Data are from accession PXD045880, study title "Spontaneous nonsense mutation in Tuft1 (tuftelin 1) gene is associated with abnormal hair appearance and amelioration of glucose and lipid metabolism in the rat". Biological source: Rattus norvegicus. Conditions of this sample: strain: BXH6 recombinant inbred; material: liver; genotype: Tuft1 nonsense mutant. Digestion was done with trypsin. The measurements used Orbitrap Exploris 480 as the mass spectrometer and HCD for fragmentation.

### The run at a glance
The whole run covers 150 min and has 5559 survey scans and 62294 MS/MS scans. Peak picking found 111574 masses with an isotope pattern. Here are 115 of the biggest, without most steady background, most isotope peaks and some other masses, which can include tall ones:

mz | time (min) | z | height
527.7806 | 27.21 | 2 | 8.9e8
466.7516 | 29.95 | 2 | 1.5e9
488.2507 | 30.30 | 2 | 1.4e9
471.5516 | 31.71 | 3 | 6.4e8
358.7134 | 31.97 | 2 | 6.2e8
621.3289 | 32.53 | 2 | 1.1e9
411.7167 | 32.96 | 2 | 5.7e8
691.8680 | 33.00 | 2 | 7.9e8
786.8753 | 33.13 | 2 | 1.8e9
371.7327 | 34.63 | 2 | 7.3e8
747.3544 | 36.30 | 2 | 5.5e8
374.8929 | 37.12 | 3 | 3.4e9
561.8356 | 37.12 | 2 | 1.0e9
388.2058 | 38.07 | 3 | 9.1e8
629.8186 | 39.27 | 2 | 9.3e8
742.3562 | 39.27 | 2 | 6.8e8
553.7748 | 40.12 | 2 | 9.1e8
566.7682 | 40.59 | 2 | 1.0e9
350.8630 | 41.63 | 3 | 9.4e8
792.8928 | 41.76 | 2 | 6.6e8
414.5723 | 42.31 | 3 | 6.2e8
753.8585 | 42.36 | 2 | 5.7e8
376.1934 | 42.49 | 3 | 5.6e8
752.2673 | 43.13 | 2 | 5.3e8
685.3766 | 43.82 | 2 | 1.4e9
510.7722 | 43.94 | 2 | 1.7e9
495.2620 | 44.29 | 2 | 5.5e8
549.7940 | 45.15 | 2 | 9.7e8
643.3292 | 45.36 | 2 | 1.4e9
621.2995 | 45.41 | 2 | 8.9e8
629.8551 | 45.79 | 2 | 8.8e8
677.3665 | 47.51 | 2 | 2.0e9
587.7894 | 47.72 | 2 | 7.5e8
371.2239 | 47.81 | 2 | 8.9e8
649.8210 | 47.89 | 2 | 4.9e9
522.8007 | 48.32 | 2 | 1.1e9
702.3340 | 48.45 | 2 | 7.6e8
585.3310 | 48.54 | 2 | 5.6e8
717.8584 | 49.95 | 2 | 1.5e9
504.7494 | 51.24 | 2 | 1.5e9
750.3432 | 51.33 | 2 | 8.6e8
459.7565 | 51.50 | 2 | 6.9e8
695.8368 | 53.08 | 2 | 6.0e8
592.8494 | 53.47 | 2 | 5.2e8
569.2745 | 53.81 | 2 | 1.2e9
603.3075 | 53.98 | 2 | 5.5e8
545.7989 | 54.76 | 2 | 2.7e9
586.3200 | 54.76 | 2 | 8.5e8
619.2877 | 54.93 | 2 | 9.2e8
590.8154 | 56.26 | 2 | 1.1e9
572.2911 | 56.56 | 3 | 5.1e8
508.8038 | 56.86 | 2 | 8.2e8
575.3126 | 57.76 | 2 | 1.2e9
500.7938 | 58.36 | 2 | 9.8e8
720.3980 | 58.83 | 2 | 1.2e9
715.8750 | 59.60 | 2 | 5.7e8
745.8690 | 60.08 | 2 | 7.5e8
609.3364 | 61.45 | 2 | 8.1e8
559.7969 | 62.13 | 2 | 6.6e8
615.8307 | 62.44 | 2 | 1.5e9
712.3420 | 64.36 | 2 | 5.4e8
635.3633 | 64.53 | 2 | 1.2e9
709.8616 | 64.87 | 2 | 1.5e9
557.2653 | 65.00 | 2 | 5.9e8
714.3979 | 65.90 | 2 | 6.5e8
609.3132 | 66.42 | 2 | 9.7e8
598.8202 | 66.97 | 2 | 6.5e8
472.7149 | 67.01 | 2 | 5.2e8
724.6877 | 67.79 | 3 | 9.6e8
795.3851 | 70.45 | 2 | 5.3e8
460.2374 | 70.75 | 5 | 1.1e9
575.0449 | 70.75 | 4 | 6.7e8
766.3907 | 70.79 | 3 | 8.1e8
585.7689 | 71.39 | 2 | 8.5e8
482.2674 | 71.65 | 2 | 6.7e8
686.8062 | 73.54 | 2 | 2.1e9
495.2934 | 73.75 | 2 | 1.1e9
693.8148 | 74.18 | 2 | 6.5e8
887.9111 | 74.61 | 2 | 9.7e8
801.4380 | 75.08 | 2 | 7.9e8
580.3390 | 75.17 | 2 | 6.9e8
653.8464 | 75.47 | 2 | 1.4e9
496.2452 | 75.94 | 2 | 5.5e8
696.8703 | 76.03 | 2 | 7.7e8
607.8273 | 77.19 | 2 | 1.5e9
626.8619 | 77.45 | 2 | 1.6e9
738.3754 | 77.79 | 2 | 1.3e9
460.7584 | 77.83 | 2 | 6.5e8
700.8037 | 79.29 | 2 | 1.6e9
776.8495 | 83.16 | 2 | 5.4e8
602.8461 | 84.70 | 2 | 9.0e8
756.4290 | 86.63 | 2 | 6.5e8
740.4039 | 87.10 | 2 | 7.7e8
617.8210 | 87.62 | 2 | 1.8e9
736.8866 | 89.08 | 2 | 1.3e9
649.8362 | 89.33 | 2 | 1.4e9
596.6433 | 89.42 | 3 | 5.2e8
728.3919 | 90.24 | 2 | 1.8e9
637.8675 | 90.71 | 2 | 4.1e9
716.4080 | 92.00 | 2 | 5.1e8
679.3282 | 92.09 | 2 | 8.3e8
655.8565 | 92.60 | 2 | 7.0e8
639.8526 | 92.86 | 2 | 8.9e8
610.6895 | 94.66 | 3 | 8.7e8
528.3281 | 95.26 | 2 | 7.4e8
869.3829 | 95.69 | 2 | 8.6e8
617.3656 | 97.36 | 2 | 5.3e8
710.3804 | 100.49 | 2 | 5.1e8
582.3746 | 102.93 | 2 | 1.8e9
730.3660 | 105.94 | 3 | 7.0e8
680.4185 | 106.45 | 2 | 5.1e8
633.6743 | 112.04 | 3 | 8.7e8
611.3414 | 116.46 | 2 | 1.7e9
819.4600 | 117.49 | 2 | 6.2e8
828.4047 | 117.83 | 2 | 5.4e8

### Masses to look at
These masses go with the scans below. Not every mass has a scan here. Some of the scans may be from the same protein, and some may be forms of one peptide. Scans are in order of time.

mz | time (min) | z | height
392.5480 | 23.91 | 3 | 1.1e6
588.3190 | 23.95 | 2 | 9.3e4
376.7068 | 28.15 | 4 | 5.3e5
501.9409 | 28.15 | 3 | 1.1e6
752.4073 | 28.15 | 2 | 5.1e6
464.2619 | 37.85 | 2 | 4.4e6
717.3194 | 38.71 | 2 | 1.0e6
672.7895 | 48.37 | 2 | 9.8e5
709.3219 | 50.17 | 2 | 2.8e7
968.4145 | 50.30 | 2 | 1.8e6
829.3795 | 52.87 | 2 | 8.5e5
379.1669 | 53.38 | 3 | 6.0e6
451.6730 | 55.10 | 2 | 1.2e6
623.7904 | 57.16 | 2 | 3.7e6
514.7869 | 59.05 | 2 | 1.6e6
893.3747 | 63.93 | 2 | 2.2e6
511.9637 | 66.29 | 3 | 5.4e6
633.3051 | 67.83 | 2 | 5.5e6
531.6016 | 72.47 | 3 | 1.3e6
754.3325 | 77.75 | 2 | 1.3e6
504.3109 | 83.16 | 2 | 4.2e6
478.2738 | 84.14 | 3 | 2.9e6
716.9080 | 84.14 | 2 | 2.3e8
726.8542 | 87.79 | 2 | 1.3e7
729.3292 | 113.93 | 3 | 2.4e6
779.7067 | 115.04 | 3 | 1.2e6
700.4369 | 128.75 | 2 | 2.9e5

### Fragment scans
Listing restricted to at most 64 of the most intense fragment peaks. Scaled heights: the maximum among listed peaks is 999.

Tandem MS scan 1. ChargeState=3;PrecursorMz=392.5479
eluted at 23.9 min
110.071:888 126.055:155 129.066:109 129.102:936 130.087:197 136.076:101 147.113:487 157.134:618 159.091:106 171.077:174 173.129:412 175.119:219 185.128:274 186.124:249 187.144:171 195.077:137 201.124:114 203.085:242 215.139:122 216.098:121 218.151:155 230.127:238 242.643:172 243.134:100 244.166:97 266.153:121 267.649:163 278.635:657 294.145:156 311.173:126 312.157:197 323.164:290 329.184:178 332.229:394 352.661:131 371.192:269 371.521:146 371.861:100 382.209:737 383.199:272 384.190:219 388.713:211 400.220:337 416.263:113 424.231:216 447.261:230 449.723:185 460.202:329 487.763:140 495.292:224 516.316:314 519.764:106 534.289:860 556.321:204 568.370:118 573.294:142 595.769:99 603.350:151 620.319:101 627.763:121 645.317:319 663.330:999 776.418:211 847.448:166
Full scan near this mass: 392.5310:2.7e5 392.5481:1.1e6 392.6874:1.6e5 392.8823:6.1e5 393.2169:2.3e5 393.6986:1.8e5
ID: QSLAIESDGKK
Est. probability: 0.99
Next best: none
Protein: Phosphatidylcholine transfer protein (Pctp, P53809)
Fragment annotation: 129.102 -> y1-H2O; 130.087 -> y1-NH3; 147.113 -> y1; 157.134 -> internal LA-CO; 173.129 -> internal SL-CO; 185.128 -> internal LA; 186.124 -> internal GK; 201.124 -> internal SL; 215.139 -> internal IE-CO; 216.098 -> b2; 243.134 -> internal IE; 267.649 -> y5^2; 311.173 -> b3-H2O; 312.157 -> b3-NH3; 323.164 -> y6-H2O^2; 329.184 -> b3; 332.229 -> y3; 382.209 -> b4-H2O; 383.199 -> b4-NH3; 388.713 -> y7^2; 400.220 -> b4; 424.231 -> y8^2; 447.261 -> y4; 495.292 -> b5-H2O; 534.289 -> y5; 645.317 -> y6-H2O; 663.330 -> y6; 776.418 -> y7; 847.448 -> y8

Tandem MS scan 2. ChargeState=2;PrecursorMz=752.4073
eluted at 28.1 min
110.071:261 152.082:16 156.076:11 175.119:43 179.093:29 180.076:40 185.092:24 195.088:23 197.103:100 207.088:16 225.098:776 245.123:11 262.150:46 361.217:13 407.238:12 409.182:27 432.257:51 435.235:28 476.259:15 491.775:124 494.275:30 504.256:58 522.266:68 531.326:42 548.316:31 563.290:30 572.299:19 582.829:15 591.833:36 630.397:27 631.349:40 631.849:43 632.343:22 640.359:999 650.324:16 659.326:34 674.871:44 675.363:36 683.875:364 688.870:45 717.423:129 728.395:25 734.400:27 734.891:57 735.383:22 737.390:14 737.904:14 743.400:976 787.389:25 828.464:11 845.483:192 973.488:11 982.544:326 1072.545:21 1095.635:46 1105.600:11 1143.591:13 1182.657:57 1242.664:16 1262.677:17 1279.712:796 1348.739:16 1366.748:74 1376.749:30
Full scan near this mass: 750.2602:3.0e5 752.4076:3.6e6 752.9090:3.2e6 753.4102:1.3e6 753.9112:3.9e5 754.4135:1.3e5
ID: HSPSIHQSVVAVSR
Est. probability: 0.99
Next best: none
Protein: Glycogen debranching enzyme (Agl, A6HVA9)
Fragment annotation: 110.071 -> immonium H; 175.119 -> y1; 185.092 -> internal SP; 197.103 -> a2; 207.088 -> b2-H2O; 225.098 -> b2; 245.123 -> y2-NH3; 262.150 -> y2; 361.217 -> y3; 409.182 -> b4; 432.257 -> y4; 435.235 -> internal PSIH; 491.775 -> y9^2; 494.275 -> a5; 504.256 -> b5-H2O; 522.266 -> b5; 531.326 -> y5; 548.316 -> y10^2; 563.290 -> b11-H2O^2; 572.299 -> b11^2; 582.829 -> y11-H2O^2; 591.833 -> y11^2; 630.397 -> y6; 631.349 -> y12-H2O^2; 631.849 -> y12-NH3^2; 640.359 -> y12^2; 650.324 -> internal PSIHQS; 659.326 -> b6; 674.871 -> y13-H2O^2; 675.363 -> y13-NH3^2; 683.875 -> y13^2; 717.423 -> y7; 743.400 -> precursor-H2O^2; 787.389 -> b7; 828.464 -> y8-NH3; 845.483 -> y8; 973.488 -> b9; 982.544 -> y9; 1072.545 -> b10; 1095.635 -> y10; 1143.591 -> b11; 1182.657 -> y11; 1242.664 -> b12; 1262.677 -> y12-NH3; 1279.712 -> y12; 1348.739 -> y13-H2O; 1366.748 -> y13

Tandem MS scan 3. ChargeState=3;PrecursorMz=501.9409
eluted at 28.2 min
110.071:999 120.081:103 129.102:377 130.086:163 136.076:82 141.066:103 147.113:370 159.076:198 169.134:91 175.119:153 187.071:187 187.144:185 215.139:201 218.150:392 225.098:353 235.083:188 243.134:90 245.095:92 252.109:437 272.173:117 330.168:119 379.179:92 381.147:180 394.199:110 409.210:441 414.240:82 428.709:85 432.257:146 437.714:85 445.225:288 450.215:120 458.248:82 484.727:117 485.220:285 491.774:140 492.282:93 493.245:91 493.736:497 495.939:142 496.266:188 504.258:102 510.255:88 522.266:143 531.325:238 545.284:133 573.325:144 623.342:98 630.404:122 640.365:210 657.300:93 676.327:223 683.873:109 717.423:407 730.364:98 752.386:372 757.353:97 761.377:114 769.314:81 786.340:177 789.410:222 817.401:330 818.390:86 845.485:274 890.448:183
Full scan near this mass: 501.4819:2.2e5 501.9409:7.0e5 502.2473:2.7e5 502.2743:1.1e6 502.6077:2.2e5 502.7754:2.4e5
The same neutral mass as scan 2, in a different charge state and at about the same time. The peaks in common include that scan's y4, y5, y6, y7, y8, y9^2, y12^2 and y13^2.
ID: HSPSIHQSVVAVSR
Est. probability: 0.99
Next best: none
Protein: Glycogen debranching enzyme (Agl, A6HVA9)
Fragment annotation: 110.071 -> immonium H; 175.119 -> y1; 225.098 -> b2; 330.168 -> b6^2; 394.199 -> b7^2; 414.240 -> y4-H2O; 428.709 -> b8-H2O^2; 432.257 -> y4; 437.714 -> b8^2; 491.774 -> y9^2; 495.939 -> precursor-H2O^3; 496.266 -> precursor-NH3^3; 504.258 -> b5-H2O; 522.266 -> b5; 531.325 -> y5; 630.404 -> y6; 640.365 -> y12^2; 683.873 -> y13^2; 717.423 -> y7; 845.485 -> y8

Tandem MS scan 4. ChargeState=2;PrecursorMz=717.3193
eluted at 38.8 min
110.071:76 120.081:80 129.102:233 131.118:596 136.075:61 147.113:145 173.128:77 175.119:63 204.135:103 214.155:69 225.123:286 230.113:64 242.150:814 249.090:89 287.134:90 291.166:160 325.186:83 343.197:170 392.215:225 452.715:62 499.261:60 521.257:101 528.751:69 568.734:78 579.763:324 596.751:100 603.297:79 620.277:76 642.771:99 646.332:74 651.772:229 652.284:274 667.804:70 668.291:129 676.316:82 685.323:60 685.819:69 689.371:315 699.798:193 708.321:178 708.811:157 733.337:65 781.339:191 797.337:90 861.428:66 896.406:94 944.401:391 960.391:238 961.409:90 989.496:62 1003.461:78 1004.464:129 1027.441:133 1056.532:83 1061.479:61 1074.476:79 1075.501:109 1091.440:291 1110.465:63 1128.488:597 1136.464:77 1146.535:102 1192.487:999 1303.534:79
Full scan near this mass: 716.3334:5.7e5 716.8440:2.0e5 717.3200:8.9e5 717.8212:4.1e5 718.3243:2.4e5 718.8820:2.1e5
ID: LQTMYEM[Oxidation]ETSGK
Est. probability: 0.90
Next best: LQTM[Oxidation]YEMETSGK, 0.05
These differ only in where the modification sits.
Protein: Mitochondrial ornithine transporter 1 (Slc25a15, A0A0G2K309)
Fragment annotation, assuming the first: 129.102 -> y1-H2O; 136.075 -> immonium Y; 147.113 -> y1; 204.135 -> y2; 214.155 -> a2; 225.123 -> b2-NH3; 230.113 -> internal QT; 242.150 -> b2; 291.166 -> y3; 325.186 -> b3-H2O; 343.197 -> b3; 392.215 -> y4; 521.257 -> y5; 596.751 -> y10^2; 620.277 -> b5-NH3; 651.772 -> y11-H2O^2; 668.291 -> y6; 685.323 -> precursor-CH4SO^2; 685.819 -> precursor-CH4SO^2 iso1; 708.321 -> precursor-H2O^2; 708.811 -> precursor-NH3^2; 733.337 -> y7-CH4SO; 797.337 -> y7; 896.406 -> y8-CH4SO; 960.391 -> y8; 1027.441 -> y9-CH4SO; 1091.440 -> y9; 1128.488 -> y10-CH4SO; 1192.487 -> y10

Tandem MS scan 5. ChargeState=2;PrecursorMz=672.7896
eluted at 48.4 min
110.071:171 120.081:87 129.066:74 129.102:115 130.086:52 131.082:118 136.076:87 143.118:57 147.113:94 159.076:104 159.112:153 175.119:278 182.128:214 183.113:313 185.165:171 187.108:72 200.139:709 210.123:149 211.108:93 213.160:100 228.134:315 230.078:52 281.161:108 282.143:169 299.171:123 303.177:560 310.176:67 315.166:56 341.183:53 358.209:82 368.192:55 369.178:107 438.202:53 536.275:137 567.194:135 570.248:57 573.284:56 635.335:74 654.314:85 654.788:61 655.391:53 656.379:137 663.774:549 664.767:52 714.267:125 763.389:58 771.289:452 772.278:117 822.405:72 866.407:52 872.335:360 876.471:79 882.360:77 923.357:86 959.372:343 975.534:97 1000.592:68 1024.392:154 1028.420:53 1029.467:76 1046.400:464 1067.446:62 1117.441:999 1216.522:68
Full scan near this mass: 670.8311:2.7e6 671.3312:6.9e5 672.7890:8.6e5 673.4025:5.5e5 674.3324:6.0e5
ID: QVASSTGFC[Methylthio]DQR
Est. probability: 0.99
Next best: none
Protein: Dystrophin (Dmd, P11530)
Fragment annotation: 120.081 -> immonium F; 131.082 -> internal AS-CO; 159.076 -> internal AS; 175.119 -> y1; 200.139 -> a2; 210.123 -> b2-H2O; 211.108 -> b2-NH3; 228.134 -> b2; 281.161 -> b3-H2O; 282.143 -> b3-NH3; 299.171 -> b3; 303.177 -> y2; 368.192 -> b4-H2O; 369.178 -> b4-NH3; 567.194 -> y4; 663.774 -> precursor-H2O^2; 714.267 -> y5; 771.289 -> y6; 872.335 -> y7; 959.372 -> y8; 1024.392 -> b10-H2O; 1046.400 -> y9; 1117.441 -> y10

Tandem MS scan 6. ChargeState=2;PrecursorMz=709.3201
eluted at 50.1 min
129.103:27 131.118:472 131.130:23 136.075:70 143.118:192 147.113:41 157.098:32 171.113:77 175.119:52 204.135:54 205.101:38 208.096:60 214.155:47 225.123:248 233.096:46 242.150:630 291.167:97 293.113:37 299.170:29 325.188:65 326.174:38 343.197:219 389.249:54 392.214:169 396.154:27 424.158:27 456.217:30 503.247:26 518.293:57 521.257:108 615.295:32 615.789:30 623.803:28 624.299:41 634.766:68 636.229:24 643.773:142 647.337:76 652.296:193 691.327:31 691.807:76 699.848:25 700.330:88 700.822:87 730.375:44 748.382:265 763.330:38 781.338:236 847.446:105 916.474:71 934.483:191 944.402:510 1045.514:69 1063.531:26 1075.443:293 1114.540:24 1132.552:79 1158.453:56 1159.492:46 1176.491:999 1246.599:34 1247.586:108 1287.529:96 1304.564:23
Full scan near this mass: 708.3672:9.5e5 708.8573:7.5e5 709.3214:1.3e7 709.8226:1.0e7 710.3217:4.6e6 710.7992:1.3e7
Relative to scan 4, this peptide measures about 16.00 Da lighter. Recurring here: scan 4's b2, b3, y1, y2, y3, y4 and y5. Moved by the same mass: scan 4's y6 to 652.296, y7 to 781.338, y8 to 944.402, y9 to 1075.443, y10 to 1176.491.
ID: LQTMYEMETSGK
Est. probability: 0.99
Next best: none
Protein: Mitochondrial ornithine transporter 1 (Slc25a15, A0A0G2K309)
Fragment annotation: 129.103 -> y1-H2O; 136.075 -> immonium Y; 147.113 -> y1; 204.135 -> y2; 205.101 -> internal TM-CO; 214.155 -> a2; 225.123 -> b2-NH3; 233.096 -> internal TM; 242.150 -> b2; 291.167 -> y3; 293.113 -> internal YE; 325.188 -> b3-H2O; 326.174 -> b3-NH3; 343.197 -> b3; 392.214 -> y4; 503.247 -> y5-H2O; 521.257 -> y5; 643.773 -> y11-H2O^2; 652.296 -> y6; 763.330 -> y7-H2O; 781.338 -> y7; 944.402 -> y8; 1075.443 -> y9; 1176.491 -> y10; 1287.529 -> y11-NH3

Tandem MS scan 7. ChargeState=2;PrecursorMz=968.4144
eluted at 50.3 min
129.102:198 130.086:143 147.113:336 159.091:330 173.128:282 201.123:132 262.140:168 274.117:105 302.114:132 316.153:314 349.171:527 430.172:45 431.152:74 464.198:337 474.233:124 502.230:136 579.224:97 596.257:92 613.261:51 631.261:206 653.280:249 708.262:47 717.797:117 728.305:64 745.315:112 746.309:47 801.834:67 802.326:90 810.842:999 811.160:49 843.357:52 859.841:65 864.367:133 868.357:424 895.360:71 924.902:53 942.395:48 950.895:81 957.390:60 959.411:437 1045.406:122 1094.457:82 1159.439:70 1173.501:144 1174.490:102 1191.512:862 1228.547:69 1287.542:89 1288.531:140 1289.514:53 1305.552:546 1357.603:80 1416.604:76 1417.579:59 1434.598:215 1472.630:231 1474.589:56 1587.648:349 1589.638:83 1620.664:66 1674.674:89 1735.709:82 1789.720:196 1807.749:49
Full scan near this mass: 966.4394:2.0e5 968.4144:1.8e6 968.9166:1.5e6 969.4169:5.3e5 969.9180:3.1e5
ID: SLDWENPTEREDDSDK
Est. probability: 0.99
Next best: none
Protein: Glycogen debranching enzyme (Agl, A6HVA9)
Fragment annotation: 129.102 -> y1-H2O; 130.086 -> y1-NH3; 147.113 -> y1; 159.091 -> immonium W; 173.128 -> a2; 201.123 -> b2; 262.140 -> y2; 274.117 -> internal DW-CO; 302.114 -> internal DW; 316.153 -> b3; 349.171 -> y3; 430.172 -> internal WEN; 431.152 -> internal DWE; 464.198 -> y4; 474.233 -> a4; 502.230 -> b4; 579.224 -> y5; 596.257 -> y10^2; 613.261 -> b5-H2O; 653.280 -> y11^2; 708.262 -> y6; 717.797 -> y12^2; 728.305 -> b12-NH3^2; 745.315 -> b6; 801.834 -> y13-H2O^2; 802.326 -> y13-NH3^2; 810.842 -> y13^2; 859.841 -> y14-NH3^2; 864.367 -> y7; 868.357 -> y14^2; 895.360 -> b15^2; 924.902 -> y15^2; 959.411 -> precursor-H2O^2; 1094.457 -> y9; 1173.501 -> y10-H2O; 1174.490 -> y10-NH3; 1191.512 -> y10; 1228.547 -> b10; 1287.542 -> y11-H2O; 1288.531 -> y11-NH3; 1305.552 -> y11; 1357.603 -> b11; 1417.579 -> y12-NH3; 1434.598 -> y12; 1472.630 -> b12; 1587.648 -> b13; 1620.664 -> y13; 1674.674 -> b14; 1735.709 -> y14; 1789.720 -> b15

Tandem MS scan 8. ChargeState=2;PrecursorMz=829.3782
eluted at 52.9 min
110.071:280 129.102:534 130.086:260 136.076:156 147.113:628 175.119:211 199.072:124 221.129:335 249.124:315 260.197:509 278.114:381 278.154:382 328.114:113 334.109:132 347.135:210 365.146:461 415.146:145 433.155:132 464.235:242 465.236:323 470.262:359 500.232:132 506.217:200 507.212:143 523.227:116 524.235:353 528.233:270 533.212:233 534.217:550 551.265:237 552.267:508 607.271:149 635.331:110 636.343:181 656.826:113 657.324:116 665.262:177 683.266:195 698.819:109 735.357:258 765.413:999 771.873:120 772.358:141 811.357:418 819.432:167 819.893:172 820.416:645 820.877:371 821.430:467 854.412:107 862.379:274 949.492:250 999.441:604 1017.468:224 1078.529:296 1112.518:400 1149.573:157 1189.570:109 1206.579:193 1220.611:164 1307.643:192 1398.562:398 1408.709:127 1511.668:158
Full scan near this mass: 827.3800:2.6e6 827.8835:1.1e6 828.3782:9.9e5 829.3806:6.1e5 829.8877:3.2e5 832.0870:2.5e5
ID: DTESLLHDENEDLK
Est. probability: 0.99
Next best: none
Protein: Peptide chain release factor 1-like, mitochondrial (Mtrf1l, Q4V7E5)
Fragment annotation: 110.071 -> immonium H; 129.102 -> y1-H2O; 130.086 -> y1-NH3; 147.113 -> y1; 199.072 -> b2-H2O; 260.197 -> y2; 328.114 -> b3-H2O; 415.146 -> b4-H2O; 433.155 -> b4; 500.232 -> y8^2; 528.233 -> b5-H2O; 656.826 -> y11^2; 657.324 -> y11^2 iso1; 771.873 -> y13^2; 820.877 -> precursor-NH3^2; 862.379 -> y7; 999.441 -> y8; 1112.518 -> y9; 1398.562 -> b12; 1511.668 -> b13

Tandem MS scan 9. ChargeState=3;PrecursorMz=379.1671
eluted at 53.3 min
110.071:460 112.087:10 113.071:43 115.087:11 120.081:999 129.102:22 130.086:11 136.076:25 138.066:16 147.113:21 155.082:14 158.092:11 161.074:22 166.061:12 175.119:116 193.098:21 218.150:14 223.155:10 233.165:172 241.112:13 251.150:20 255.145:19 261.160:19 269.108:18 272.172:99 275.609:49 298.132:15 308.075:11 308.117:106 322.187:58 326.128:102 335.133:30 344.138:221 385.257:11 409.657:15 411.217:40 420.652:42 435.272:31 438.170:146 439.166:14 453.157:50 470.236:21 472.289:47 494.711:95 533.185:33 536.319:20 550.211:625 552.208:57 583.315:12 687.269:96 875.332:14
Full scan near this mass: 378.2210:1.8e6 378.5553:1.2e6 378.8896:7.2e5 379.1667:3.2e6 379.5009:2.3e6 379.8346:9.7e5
ID: FLGMHPC[Methylthio]ER
Est. probability: 0.99
Next best: none
Protein: Coatomer subunit gamma-1 (Copg1, Q4AEF8)
Fragment annotation: 110.071 -> immonium H; 112.087 -> immonium R-NH3; 120.081 -> immonium F; 158.092 -> y1-NH3; 175.119 -> y1; 233.165 -> a2; 241.112 -> internal MH-CO; 261.160 -> b2; 269.108 -> internal MH; 275.609 -> y4^2; 326.128 -> internal GMH; 335.133 -> y5-H2O^2; 344.138 -> y5^2; 409.657 -> y6^2; 438.170 -> y7^2; 453.157 -> y3; 494.711 -> y8^2; 533.185 -> y4-NH3; 550.211 -> y4; 687.269 -> y5; 875.332 -> y7
Likely also present: ALHIPESLPR (3+), giving 272.172 -> y2; 322.187 -> b3; 385.257 -> y3; 435.272 -> b4; 472.289 -> y4

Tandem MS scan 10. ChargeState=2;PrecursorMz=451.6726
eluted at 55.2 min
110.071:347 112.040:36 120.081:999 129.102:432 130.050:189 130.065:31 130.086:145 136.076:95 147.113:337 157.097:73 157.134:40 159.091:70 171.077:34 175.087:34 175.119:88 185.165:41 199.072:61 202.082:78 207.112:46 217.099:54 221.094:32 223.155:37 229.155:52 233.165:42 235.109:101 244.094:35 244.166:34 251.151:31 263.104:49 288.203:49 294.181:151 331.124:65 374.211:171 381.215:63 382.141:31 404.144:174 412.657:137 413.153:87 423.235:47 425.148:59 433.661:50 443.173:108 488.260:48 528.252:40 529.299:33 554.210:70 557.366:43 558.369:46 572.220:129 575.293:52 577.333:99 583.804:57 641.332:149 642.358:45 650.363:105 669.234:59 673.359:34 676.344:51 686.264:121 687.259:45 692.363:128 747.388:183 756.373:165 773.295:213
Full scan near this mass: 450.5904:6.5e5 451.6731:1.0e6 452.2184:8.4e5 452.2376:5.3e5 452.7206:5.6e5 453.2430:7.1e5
ID: [Acetyl]-SSNEC[Methylthio]FK
Est. probability: 0.99
Next best: none
Protein: CCHC-type zinc finger nucleic acid binding protein (Cnbp, P62634)
Fragment annotation: 120.081 -> immonium F; 129.102 -> y1-H2O; 130.050 -> b1; 130.086 -> y1-NH3; 147.113 -> y1; 199.072 -> b2-H2O; 294.181 -> y2; 331.124 -> b3; 554.210 -> y4-H2O; 572.220 -> y4; 669.234 -> y5-NH3; 686.264 -> y5; 773.295 -> y6

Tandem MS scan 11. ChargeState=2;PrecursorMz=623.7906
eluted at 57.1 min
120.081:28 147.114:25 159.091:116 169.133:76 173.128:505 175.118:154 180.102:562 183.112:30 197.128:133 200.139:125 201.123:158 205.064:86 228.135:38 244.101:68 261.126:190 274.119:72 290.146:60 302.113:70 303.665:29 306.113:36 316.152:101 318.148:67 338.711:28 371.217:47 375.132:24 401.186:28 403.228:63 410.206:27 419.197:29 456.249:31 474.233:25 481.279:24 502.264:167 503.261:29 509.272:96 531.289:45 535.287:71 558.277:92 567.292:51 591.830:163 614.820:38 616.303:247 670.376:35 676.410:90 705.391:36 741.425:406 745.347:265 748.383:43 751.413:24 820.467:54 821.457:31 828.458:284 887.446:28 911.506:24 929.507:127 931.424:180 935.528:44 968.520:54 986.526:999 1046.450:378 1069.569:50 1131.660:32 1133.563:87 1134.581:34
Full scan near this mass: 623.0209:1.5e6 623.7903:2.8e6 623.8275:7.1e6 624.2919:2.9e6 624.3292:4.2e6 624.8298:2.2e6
Against scan 7, the neutral mass is about 689.25 Da lighter. Shared peaks include that scan's b2 and b3. Moved by the same mass: scan 7's y7 to 175.118 (y1 here), y10 to 502.264 (y4 here), y11 to 616.303 (y5 here), y12 to 745.347 (y6 here), y13 to 931.424 (y7 here).
ID: SLDWENPTER
Est. probability: 0.99
Next best: none
Protein: Glycogen debranching enzyme (Agl, A6HVA9)
Fragment annotation: 159.091 -> immonium W; 173.128 -> a2; 175.118 -> y1; 183.112 -> b2-H2O; 201.123 -> b2; 316.152 -> b3; 502.264 -> y4; 616.303 -> y5; 745.347 -> y6; 931.424 -> y7; 1046.450 -> y8

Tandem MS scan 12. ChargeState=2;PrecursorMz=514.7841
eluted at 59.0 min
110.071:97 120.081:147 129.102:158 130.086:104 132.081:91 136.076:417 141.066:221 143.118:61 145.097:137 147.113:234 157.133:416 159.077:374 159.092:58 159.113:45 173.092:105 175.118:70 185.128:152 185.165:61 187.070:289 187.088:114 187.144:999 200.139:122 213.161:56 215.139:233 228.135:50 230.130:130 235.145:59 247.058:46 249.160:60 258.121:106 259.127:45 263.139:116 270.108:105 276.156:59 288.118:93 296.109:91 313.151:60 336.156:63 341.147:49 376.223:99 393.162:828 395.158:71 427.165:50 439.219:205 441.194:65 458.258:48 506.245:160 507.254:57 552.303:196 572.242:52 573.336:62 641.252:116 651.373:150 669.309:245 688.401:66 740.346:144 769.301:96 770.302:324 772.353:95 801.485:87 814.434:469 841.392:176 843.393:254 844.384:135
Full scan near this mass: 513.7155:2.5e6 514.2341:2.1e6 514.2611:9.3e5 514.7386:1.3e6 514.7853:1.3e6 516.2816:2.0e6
ID: TLYVIYEK
Est. probability: 0.90
Next best: none
Protein: Immunity-related GTPase family M protein (Irgm, Q6AYC2)
Fragment annotation: 129.102 -> y1-H2O; 130.086 -> y1-NH3; 136.076 -> immonium Y; 147.113 -> y1; 187.144 -> a2; 215.139 -> b2; 259.127 -> y2-NH3; 276.156 -> y2; 376.223 -> internal LYV; 439.219 -> y3; 552.303 -> y4; 651.373 -> y5; 814.434 -> y6
Likely also present: GETAYLPC[Methylthio]K (2+), giving 187.070 -> b2; 288.118 -> b3; 296.109 -> y2; 393.162 -> y3; 506.245 -> y4; 669.309 -> y5; 740.346 -> y6; 841.392 -> y7

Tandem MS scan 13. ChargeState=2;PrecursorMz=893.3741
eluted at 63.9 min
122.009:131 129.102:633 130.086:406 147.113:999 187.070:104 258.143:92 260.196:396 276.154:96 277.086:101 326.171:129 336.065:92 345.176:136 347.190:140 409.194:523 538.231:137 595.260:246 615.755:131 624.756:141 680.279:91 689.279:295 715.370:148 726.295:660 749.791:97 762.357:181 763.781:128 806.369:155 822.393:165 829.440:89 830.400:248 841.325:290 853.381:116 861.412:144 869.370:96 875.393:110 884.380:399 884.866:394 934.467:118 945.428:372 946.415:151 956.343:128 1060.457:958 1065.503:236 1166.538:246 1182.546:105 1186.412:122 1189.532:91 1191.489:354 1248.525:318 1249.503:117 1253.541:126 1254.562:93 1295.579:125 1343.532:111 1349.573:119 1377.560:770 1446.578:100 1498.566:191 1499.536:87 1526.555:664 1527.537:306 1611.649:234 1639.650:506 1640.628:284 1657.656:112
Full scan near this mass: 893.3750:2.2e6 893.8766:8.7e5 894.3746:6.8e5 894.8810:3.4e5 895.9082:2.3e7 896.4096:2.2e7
ID: SSLGVRDDDDMGEC[Methylthio]LK
Est. probability: 0.99
Next best: none
Protein: Immunity-related GTPase family M protein (Irgm, Q6AYC2)
Fragment annotation: 129.102 -> y1-H2O; 130.086 -> y1-NH3; 147.113 -> y1; 187.070 -> internal GE; 258.143 -> internal SLG; 260.196 -> y2; 345.176 -> b4; 409.194 -> y3; 538.231 -> y4; 595.260 -> y5; 615.755 -> b12-H2O^2; 624.756 -> b12^2; 680.279 -> b13-H2O^2; 689.279 -> b13^2; 715.370 -> b7; 726.295 -> y6; 749.791 -> y13^2; 763.781 -> b14^2; 830.400 -> b8; 841.325 -> y7; 884.380 -> precursor-H2O^2; 884.866 -> precursor-NH3^2; 945.428 -> b9; 956.343 -> y8; 1060.457 -> b10; 1186.412 -> y10; 1191.489 -> b11; 1248.525 -> b12; 1377.560 -> b13; 1498.566 -> a14; 1526.555 -> b14; 1611.649 -> a15; 1639.650 -> b15

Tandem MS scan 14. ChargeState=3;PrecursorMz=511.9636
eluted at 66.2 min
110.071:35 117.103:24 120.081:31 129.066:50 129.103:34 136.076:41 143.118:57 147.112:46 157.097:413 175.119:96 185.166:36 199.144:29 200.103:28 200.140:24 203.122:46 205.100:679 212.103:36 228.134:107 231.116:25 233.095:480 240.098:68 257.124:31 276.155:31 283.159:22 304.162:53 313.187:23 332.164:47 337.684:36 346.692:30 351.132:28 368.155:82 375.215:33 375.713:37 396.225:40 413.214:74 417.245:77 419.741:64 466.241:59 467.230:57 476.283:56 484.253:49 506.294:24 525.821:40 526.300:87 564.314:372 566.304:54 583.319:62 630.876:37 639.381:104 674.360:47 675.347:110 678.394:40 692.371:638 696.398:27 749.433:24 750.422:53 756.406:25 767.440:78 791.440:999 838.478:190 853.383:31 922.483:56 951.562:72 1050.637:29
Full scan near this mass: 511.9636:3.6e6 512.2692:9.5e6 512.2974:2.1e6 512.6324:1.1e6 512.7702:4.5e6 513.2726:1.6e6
ID: QQQVVIAQLLHEK
Est. probability: 0.99
Next best: none
Protein: Fibrinogen-like protein 1 (Fgl1, Q5M8C6)
Fragment annotation: 110.071 -> immonium H; 129.103 -> y1-H2O; 147.112 -> y1; 240.098 -> b2-NH3; 257.124 -> b2; 276.155 -> y2; 313.187 -> internal IAQ; 368.155 -> b3-NH3; 375.215 -> y6-H2O^2; 375.713 -> y6-NH3^2; 413.214 -> y3; 419.741 -> y7^2; 466.241 -> b4-H2O; 467.230 -> b4-NH3; 476.283 -> y8^2; 484.253 -> b4; 506.294 -> precursor-NH3^3; 525.821 -> y9^2; 526.300 -> y4; 583.319 -> b5; 630.876 -> y11-NH3^2; 639.381 -> y5; 678.394 -> b6-H2O; 696.398 -> b6; 749.433 -> b7-H2O; 750.422 -> b7-NH3; 767.440 -> b7; 838.478 -> y7; 951.562 -> y8; 1050.637 -> y9

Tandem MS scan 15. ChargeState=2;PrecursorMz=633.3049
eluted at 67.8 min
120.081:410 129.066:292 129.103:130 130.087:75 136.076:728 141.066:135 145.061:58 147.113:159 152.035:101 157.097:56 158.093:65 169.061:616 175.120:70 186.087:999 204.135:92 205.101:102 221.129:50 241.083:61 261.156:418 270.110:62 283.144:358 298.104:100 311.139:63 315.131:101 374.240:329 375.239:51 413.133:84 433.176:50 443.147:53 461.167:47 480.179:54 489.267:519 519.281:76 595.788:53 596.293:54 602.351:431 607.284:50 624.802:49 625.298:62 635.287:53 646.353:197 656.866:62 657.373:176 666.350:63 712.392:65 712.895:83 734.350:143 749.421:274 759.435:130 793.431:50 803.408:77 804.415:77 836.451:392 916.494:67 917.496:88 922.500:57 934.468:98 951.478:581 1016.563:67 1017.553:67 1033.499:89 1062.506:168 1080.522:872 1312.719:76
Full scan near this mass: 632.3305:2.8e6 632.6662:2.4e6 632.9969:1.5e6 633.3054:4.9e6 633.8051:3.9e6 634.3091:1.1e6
ID: GQEDSFIDLGGK
Est. probability: 0.99
Next best: none
Protein: Fibrinogen-like protein 1 (Fgl1, Q5M8C6)
Fragment annotation: 120.081 -> immonium F; 129.103 -> y1-H2O; 130.087 -> y1-NH3; 147.113 -> y1; 158.093 -> a2; 169.061 -> b2-NH3; 186.087 -> b2; 204.135 -> y2; 261.156 -> y3; 298.104 -> b3-NH3; 315.131 -> b3; 374.240 -> y4; 413.133 -> b4-NH3; 489.267 -> y5; 595.788 -> y11-H2O^2; 596.293 -> y11-H2O^2 iso1; 602.351 -> y6; 749.421 -> y7; 836.451 -> y8; 951.478 -> y9; 1062.506 -> y10-H2O; 1080.522 -> y10

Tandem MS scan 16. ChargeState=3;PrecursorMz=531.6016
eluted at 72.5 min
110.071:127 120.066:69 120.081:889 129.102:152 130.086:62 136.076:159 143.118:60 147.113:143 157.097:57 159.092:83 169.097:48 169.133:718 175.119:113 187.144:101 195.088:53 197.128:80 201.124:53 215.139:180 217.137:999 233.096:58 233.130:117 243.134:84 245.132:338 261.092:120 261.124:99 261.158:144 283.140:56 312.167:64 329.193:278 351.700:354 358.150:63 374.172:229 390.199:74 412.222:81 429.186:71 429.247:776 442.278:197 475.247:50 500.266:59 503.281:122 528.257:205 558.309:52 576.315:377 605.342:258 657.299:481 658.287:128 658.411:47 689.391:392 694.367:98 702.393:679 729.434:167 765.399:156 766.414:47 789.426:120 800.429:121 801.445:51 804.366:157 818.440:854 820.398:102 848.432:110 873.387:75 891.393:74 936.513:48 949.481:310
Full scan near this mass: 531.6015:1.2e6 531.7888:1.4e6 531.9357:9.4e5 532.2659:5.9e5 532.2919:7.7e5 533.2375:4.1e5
ID: HGYAVEFSPYLPGR
Est. probability: 0.99
Next best: none
Protein: Peroxisomal targeting signal 2 receptor (Pex7, Q498S5)
Fragment annotation: 110.071 -> immonium H; 120.081 -> immonium F; 136.076 -> immonium Y; 175.119 -> y1; 195.088 -> b2; 312.167 -> y3-NH3; 329.193 -> y3; 351.700 -> y6^2; 358.150 -> b3; 429.186 -> b4; 442.278 -> y4; 528.257 -> b5; 605.342 -> y5; 657.299 -> b6; 702.393 -> y6; 789.426 -> y7; 804.366 -> b7; 873.387 -> b8-H2O; 891.393 -> b8

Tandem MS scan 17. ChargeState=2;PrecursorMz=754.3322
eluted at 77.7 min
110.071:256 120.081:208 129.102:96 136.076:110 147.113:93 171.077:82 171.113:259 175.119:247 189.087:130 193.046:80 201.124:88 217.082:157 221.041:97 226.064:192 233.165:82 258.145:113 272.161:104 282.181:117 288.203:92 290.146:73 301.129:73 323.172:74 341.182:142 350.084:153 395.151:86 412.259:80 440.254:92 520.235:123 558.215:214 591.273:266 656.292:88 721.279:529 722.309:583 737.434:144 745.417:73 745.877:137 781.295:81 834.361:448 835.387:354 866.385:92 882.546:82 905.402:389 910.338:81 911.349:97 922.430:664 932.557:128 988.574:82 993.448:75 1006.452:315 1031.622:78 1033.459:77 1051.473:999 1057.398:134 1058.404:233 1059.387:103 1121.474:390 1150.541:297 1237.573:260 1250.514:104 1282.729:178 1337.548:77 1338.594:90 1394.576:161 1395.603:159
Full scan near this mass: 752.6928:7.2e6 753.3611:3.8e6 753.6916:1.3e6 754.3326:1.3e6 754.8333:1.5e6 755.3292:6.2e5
ID: LGSEDTAIYYC[Methylthio]AR
Est. probability: 0.99
Next best: none
Protein: Ig-like domain-containing protein (A0ABK0M4I6)
Fragment annotation: 136.076 -> immonium Y; 171.113 -> b2; 175.119 -> y1; 258.145 -> b3; 395.151 -> y3; 558.215 -> y4; 656.292 -> b7-H2O; 721.279 -> y5; 834.361 -> y6; 905.402 -> y7; 1006.452 -> y8; 1121.474 -> y9; 1250.514 -> y10; 1337.548 -> y11; 1394.576 -> y12

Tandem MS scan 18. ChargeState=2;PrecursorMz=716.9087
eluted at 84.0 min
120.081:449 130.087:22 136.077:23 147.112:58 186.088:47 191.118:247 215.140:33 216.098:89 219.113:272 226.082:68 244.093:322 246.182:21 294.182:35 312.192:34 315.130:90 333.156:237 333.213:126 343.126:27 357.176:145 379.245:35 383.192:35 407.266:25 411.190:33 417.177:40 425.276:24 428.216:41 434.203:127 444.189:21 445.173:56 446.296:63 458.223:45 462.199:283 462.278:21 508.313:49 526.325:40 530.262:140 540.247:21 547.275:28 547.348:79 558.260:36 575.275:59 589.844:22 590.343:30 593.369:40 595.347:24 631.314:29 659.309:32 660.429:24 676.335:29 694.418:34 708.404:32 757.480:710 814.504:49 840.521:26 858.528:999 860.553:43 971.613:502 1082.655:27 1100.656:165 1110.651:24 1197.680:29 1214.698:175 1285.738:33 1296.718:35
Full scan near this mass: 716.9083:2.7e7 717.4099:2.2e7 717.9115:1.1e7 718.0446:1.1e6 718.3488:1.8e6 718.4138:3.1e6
ID: FANEITPITISVK
Est. probability: 0.99
Next best: none
Protein: Acetyl-CoA acetyltransferase, mitochondrial (Acat1, P17764)
Fragment annotation: 120.081 -> immonium F; 130.087 -> y1-NH3; 147.112 -> y1; 186.088 -> internal AN; 191.118 -> a2; 215.140 -> internal IT; 216.098 -> internal NE-CO; 219.113 -> b2; 226.082 -> internal NE-H2O; 244.093 -> internal NE; 246.182 -> y2; 294.182 -> internal ITP-H2O; 312.192 -> internal ITP; 315.130 -> internal ANE; 333.156 -> b3; 333.213 -> y3; 357.176 -> internal NEI; 379.245 -> y7^2; 425.276 -> internal ITPI; 428.216 -> internal ANEI; 434.203 -> a4; 444.189 -> b4-H2O; 445.173 -> b4-NH3; 446.296 -> y4; 458.223 -> internal NEIT; 462.199 -> b4; 547.348 -> y5; 558.260 -> b5-NH3; 659.309 -> b6-NH3; 660.429 -> y6; 676.335 -> b6; 757.480 -> y7; 840.521 -> y8-H2O; 858.528 -> y8; 971.613 -> y9; 1082.655 -> y10-H2O; 1100.656 -> y10; 1197.680 -> y11-NH3; 1214.698 -> y11; 1285.738 -> y12

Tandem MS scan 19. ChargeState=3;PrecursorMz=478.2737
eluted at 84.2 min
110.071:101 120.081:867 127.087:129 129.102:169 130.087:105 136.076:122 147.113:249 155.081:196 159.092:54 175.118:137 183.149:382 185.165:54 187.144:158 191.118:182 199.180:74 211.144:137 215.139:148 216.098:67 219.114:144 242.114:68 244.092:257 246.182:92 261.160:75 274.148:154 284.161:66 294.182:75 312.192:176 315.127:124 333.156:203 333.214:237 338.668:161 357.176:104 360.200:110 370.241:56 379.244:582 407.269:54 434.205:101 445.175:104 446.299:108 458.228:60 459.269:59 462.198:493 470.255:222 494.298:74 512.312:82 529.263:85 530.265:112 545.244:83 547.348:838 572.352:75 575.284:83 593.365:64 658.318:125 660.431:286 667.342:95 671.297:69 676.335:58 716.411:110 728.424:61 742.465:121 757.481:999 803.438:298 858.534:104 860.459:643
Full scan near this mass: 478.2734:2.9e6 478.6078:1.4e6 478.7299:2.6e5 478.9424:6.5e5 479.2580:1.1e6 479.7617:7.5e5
The same neutral mass as scan 18, at another charge and at about the same time. Shared peaks include that scan's y2, y3, y4, y5, y6, y7, y7^2 and y8.
ID: FANEITPITISVK
Est. probability: 0.99
Next best: none
Protein: Acetyl-CoA acetyltransferase, mitochondrial (Acat1, P17764)
Fragment annotation: 120.081 -> immonium F; 129.102 -> y1-H2O; 130.087 -> y1-NH3; 147.113 -> y1; 183.149 -> internal PI-CO; 191.118 -> a2; 211.144 -> internal PI; 215.139 -> y4-NH3^2; 216.098 -> internal NE-CO; 219.114 -> b2; 244.092 -> internal NE; 246.182 -> y2; 294.182 -> internal ITP-H2O; 312.192 -> internal ITP; 333.156 -> b3; 333.214 -> y3; 357.176 -> internal NEI; 370.241 -> y7-H2O^2; 379.244 -> y7^2; 434.205 -> a4; 445.175 -> b4-NH3; 446.299 -> y4; 458.228 -> internal NEIT; 462.198 -> b4; 512.312 -> internal PITIS; 547.348 -> y5; 575.284 -> b5; 658.318 -> b6-H2O; 660.431 -> y6; 676.335 -> b6; 757.481 -> y7; 858.534 -> y8

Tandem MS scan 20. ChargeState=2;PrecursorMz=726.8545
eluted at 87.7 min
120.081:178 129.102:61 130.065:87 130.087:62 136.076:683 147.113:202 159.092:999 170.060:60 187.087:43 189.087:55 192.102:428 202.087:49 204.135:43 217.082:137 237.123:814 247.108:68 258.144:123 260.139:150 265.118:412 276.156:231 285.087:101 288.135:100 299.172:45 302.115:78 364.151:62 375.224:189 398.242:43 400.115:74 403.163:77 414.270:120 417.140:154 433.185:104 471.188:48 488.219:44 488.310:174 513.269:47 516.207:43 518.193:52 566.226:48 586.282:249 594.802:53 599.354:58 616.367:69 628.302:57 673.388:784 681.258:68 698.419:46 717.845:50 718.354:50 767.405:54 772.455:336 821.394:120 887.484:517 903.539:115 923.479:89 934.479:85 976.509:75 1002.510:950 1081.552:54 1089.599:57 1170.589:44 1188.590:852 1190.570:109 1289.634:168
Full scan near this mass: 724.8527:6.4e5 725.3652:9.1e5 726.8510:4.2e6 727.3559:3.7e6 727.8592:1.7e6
ID: YTWDDVGQLVEK
Est. probability: 0.99
Next best: none
Protein: Glycogen debranching enzyme (Agl, A6HVA9)
Fragment annotation: 129.102 -> y1-H2O; 130.087 -> y1-NH3; 136.076 -> immonium Y; 147.113 -> y1; 159.092 -> immonium W; 237.123 -> a2; 247.108 -> b2-H2O; 258.144 -> y2-H2O; 260.139 -> internal TW-CO; 265.118 -> b2; 276.156 -> y2; 288.135 -> internal TW; 299.172 -> internal GQL; 302.115 -> internal WD; 375.224 -> y3; 398.242 -> internal VGQL; 403.163 -> internal TWD; 417.140 -> internal WDD; 433.185 -> b3-H2O; 488.310 -> y4; 516.207 -> internal WDDV; 518.193 -> internal TWDD; 566.226 -> b4; 586.282 -> y10-NH3^2; 594.802 -> y10^2; 616.367 -> y5; 673.388 -> y6; 681.258 -> b5; 717.845 -> precursor-H2O^2; 772.455 -> y7; 887.484 -> y8; 1002.510 -> y9; 1170.589 -> y10-H2O; 1188.590 -> y10; 1289.634 -> y11

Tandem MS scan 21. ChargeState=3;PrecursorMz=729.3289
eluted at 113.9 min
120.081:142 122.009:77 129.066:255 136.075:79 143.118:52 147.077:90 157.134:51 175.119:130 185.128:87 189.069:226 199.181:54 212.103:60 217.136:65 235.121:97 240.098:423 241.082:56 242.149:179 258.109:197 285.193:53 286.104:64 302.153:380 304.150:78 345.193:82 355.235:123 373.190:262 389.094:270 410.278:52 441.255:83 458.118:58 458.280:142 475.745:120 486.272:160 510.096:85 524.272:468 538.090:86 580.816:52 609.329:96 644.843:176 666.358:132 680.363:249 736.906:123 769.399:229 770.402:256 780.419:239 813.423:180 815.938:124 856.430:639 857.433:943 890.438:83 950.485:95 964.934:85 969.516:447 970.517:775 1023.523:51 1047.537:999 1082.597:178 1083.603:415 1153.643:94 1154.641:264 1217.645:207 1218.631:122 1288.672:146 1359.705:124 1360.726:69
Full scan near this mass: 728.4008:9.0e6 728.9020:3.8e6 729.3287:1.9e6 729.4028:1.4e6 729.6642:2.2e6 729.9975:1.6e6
ID: EQC[Methylthio]C[Methylthio]ASLAAGLPHFSSGLFR
Est. probability: 0.99
Next best: none
Protein: Glycogen debranching enzyme (Agl, A6HVA9)
Fragment annotation: 120.081 -> immonium F; 129.066 -> internal AG; 157.134 -> internal LA-CO; 175.119 -> y1; 185.128 -> internal LA; 235.121 -> internal PH; 240.098 -> b2-H2O; 241.082 -> b2-NH3; 242.149 -> internal AGL; 258.109 -> b2; 389.094 -> b3-H2O; 475.745 -> y8^2; 524.272 -> y9^2; 538.090 -> b4-H2O; 580.816 -> y10^2; 609.329 -> y11^2; 644.843 -> y12^2; 666.358 -> y6; 680.363 -> y13^2; 736.906 -> y14^2; 780.419 -> y15^2; 813.423 -> y7; 815.938 -> y16^2; 890.438 -> y17^2; 950.485 -> y8; 964.934 -> y18^2; 1047.537 -> y9; 1217.645 -> y11; 1288.672 -> y12; 1359.705 -> y13

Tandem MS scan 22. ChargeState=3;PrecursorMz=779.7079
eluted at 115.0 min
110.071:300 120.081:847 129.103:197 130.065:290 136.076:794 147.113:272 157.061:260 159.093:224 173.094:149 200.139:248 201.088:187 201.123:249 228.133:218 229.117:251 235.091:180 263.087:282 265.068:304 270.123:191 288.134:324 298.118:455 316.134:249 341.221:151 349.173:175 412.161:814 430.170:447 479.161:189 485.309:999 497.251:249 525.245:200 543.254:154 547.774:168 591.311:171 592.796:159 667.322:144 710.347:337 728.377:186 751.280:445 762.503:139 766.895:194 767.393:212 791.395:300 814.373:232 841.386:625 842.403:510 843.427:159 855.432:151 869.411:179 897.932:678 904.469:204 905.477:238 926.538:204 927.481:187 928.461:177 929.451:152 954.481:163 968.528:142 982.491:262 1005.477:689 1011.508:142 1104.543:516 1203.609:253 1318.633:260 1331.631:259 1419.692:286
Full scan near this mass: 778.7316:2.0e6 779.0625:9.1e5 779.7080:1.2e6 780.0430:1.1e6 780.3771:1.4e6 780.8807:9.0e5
ID: EWNILC[Methylthio]ITDVVYNHTAANSK
Est. probability: 0.99
Next best: none
Protein: Glycogen debranching enzyme (Agl, A6HVA9)
Fragment annotation: 110.071 -> immonium H; 129.103 -> y1-H2O; 136.076 -> immonium Y; 147.113 -> y1; 159.093 -> immonium W; 173.094 -> internal TA; 200.139 -> internal NI-CO; 228.133 -> internal NI; 263.087 -> internal LC[Methylthio]; 288.134 -> a2; 298.118 -> b2-H2O; 316.134 -> b2; 341.221 -> internal NIL; 412.161 -> b3-H2O; 430.170 -> b3; 479.161 -> internal C[Methylthio]ITD; 525.245 -> b4-H2O; 543.254 -> b4; 591.311 -> y6; 710.347 -> y13^2; 728.377 -> y7; 766.895 -> y14^2; 767.393 -> y14^2 iso1; 841.386 -> y15^2; 842.403 -> y8; 897.932 -> y16^2; 954.481 -> y17^2; 1005.477 -> y9; 1011.508 -> y18^2; 1104.543 -> y10; 1203.609 -> y11; 1318.633 -> y12; 1419.692 -> y13

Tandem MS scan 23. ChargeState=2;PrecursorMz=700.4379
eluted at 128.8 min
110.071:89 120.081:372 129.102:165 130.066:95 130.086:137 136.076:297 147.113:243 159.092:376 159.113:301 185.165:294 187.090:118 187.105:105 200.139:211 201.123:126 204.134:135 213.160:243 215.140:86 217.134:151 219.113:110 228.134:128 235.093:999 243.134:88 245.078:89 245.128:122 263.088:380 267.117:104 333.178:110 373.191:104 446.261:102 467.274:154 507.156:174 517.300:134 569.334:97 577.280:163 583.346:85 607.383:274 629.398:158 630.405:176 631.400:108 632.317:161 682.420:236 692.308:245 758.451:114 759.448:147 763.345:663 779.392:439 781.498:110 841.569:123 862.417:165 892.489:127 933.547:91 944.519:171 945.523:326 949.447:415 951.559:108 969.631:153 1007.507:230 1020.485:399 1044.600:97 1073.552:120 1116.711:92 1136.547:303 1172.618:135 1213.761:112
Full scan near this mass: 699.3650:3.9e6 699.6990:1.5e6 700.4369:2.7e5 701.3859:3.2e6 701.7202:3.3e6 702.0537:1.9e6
ID: SVPFQLLLLLEK
Est. probability: 0.90
Next best: none
Protein: Ubl carboxyl-terminal hydrolase 18 (Usp18, Q6AYC7)
Fragment annotation: 120.081 -> immonium F; 129.102 -> y1-H2O; 130.086 -> y1-NH3; 147.113 -> y1; 159.113 -> a2; 187.105 -> b2; 607.383 -> y10^2; 841.569 -> y7; 969.631 -> y8; 1116.711 -> y9; 1213.761 -> y10
Likely also present: C[Methylthio]LEDIFDALEGK (2+), giving 204.134 -> y2; 263.088 -> b2; 333.178 -> y3; 446.261 -> y4; 507.156 -> b4; 517.300 -> y5; 779.392 -> y7; 1007.507 -> y9; 1136.547 -> y10

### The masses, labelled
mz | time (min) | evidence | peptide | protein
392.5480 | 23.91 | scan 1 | QSLAIESDGKK | Pctp
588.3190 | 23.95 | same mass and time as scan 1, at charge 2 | QSLAIESDGKK | Pctp
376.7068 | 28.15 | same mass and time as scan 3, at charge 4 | HSPSIHQSVVAVSR | Agl
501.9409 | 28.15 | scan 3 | HSPSIHQSVVAVSR | Agl
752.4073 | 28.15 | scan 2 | HSPSIHQSVVAVSR | Agl
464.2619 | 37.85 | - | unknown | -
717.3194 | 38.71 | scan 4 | LQTMYEM[Oxidation]ETSGK (site uncertain) | Slc25a15
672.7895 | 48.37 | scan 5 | QVASSTGFC[Methylthio]DQR | Dmd
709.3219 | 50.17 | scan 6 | LQTMYEMETSGK | Slc25a15
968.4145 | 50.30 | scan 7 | SLDWENPTEREDDSDK | Agl
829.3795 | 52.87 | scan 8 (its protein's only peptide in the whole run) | DTESLLHDENEDLK | Mtrf1l (rests on one peptide)
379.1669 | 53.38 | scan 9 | FLGMHPC[Methylthio]ER | Copg1
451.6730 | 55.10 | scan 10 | [Acetyl]-SSNEC[Methylthio]FK | Cnbp
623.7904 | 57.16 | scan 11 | SLDWENPTER | Agl
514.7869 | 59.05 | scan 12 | TLYVIYEK | Irgm
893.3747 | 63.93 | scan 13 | SSLGVRDDDDMGEC[Methylthio]LK | Irgm
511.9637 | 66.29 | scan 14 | QQQVVIAQLLHEK | Fgl1
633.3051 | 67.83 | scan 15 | GQEDSFIDLGGK | Fgl1
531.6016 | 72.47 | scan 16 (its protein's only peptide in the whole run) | HGYAVEFSPYLPGR | Pex7 (rests on one peptide)
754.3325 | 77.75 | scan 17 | LGSEDTAIYYC[Methylthio]AR | Ig-like domain-containing protein (A0ABK0M4I6)
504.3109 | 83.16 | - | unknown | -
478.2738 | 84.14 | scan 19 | FANEITPITISVK | Acat1
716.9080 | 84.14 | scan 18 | FANEITPITISVK | Acat1
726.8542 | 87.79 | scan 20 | YTWDDVGQLVEK | Agl
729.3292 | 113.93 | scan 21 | EQC[Methylthio]C[Methylthio]ASLAAGLPHFSSGLFR | Agl
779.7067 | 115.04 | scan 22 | EWNILC[Methylthio]ITDVVYNHTAANSK | Agl
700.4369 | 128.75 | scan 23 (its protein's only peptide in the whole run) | SVPFQLLLLLEK | Usp18 (rests on one peptide)

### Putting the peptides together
- Scans 2, 3, 7, 11, 20, 21 and 22: 6 peptides of Glycogen debranching enzyme (Agl, A6HVA9). These scans cover residues 64-79, 192-203, 207-226, 735-748 and 1078-1097 of its 1532 residues.
- Scans 12 and 13: 2 peptides of Immunity-related GTPase family M protein (Irgm, Q6AYC2). These scans cover residues 265-272 and 292-307 of its 411 residues.
- Scans 14 and 15: 2 peptides of Fibrinogen-like protein 1 (Fgl1, Q5M8C6). These scans cover residues 48-60 and 68-79 of its 314 residues.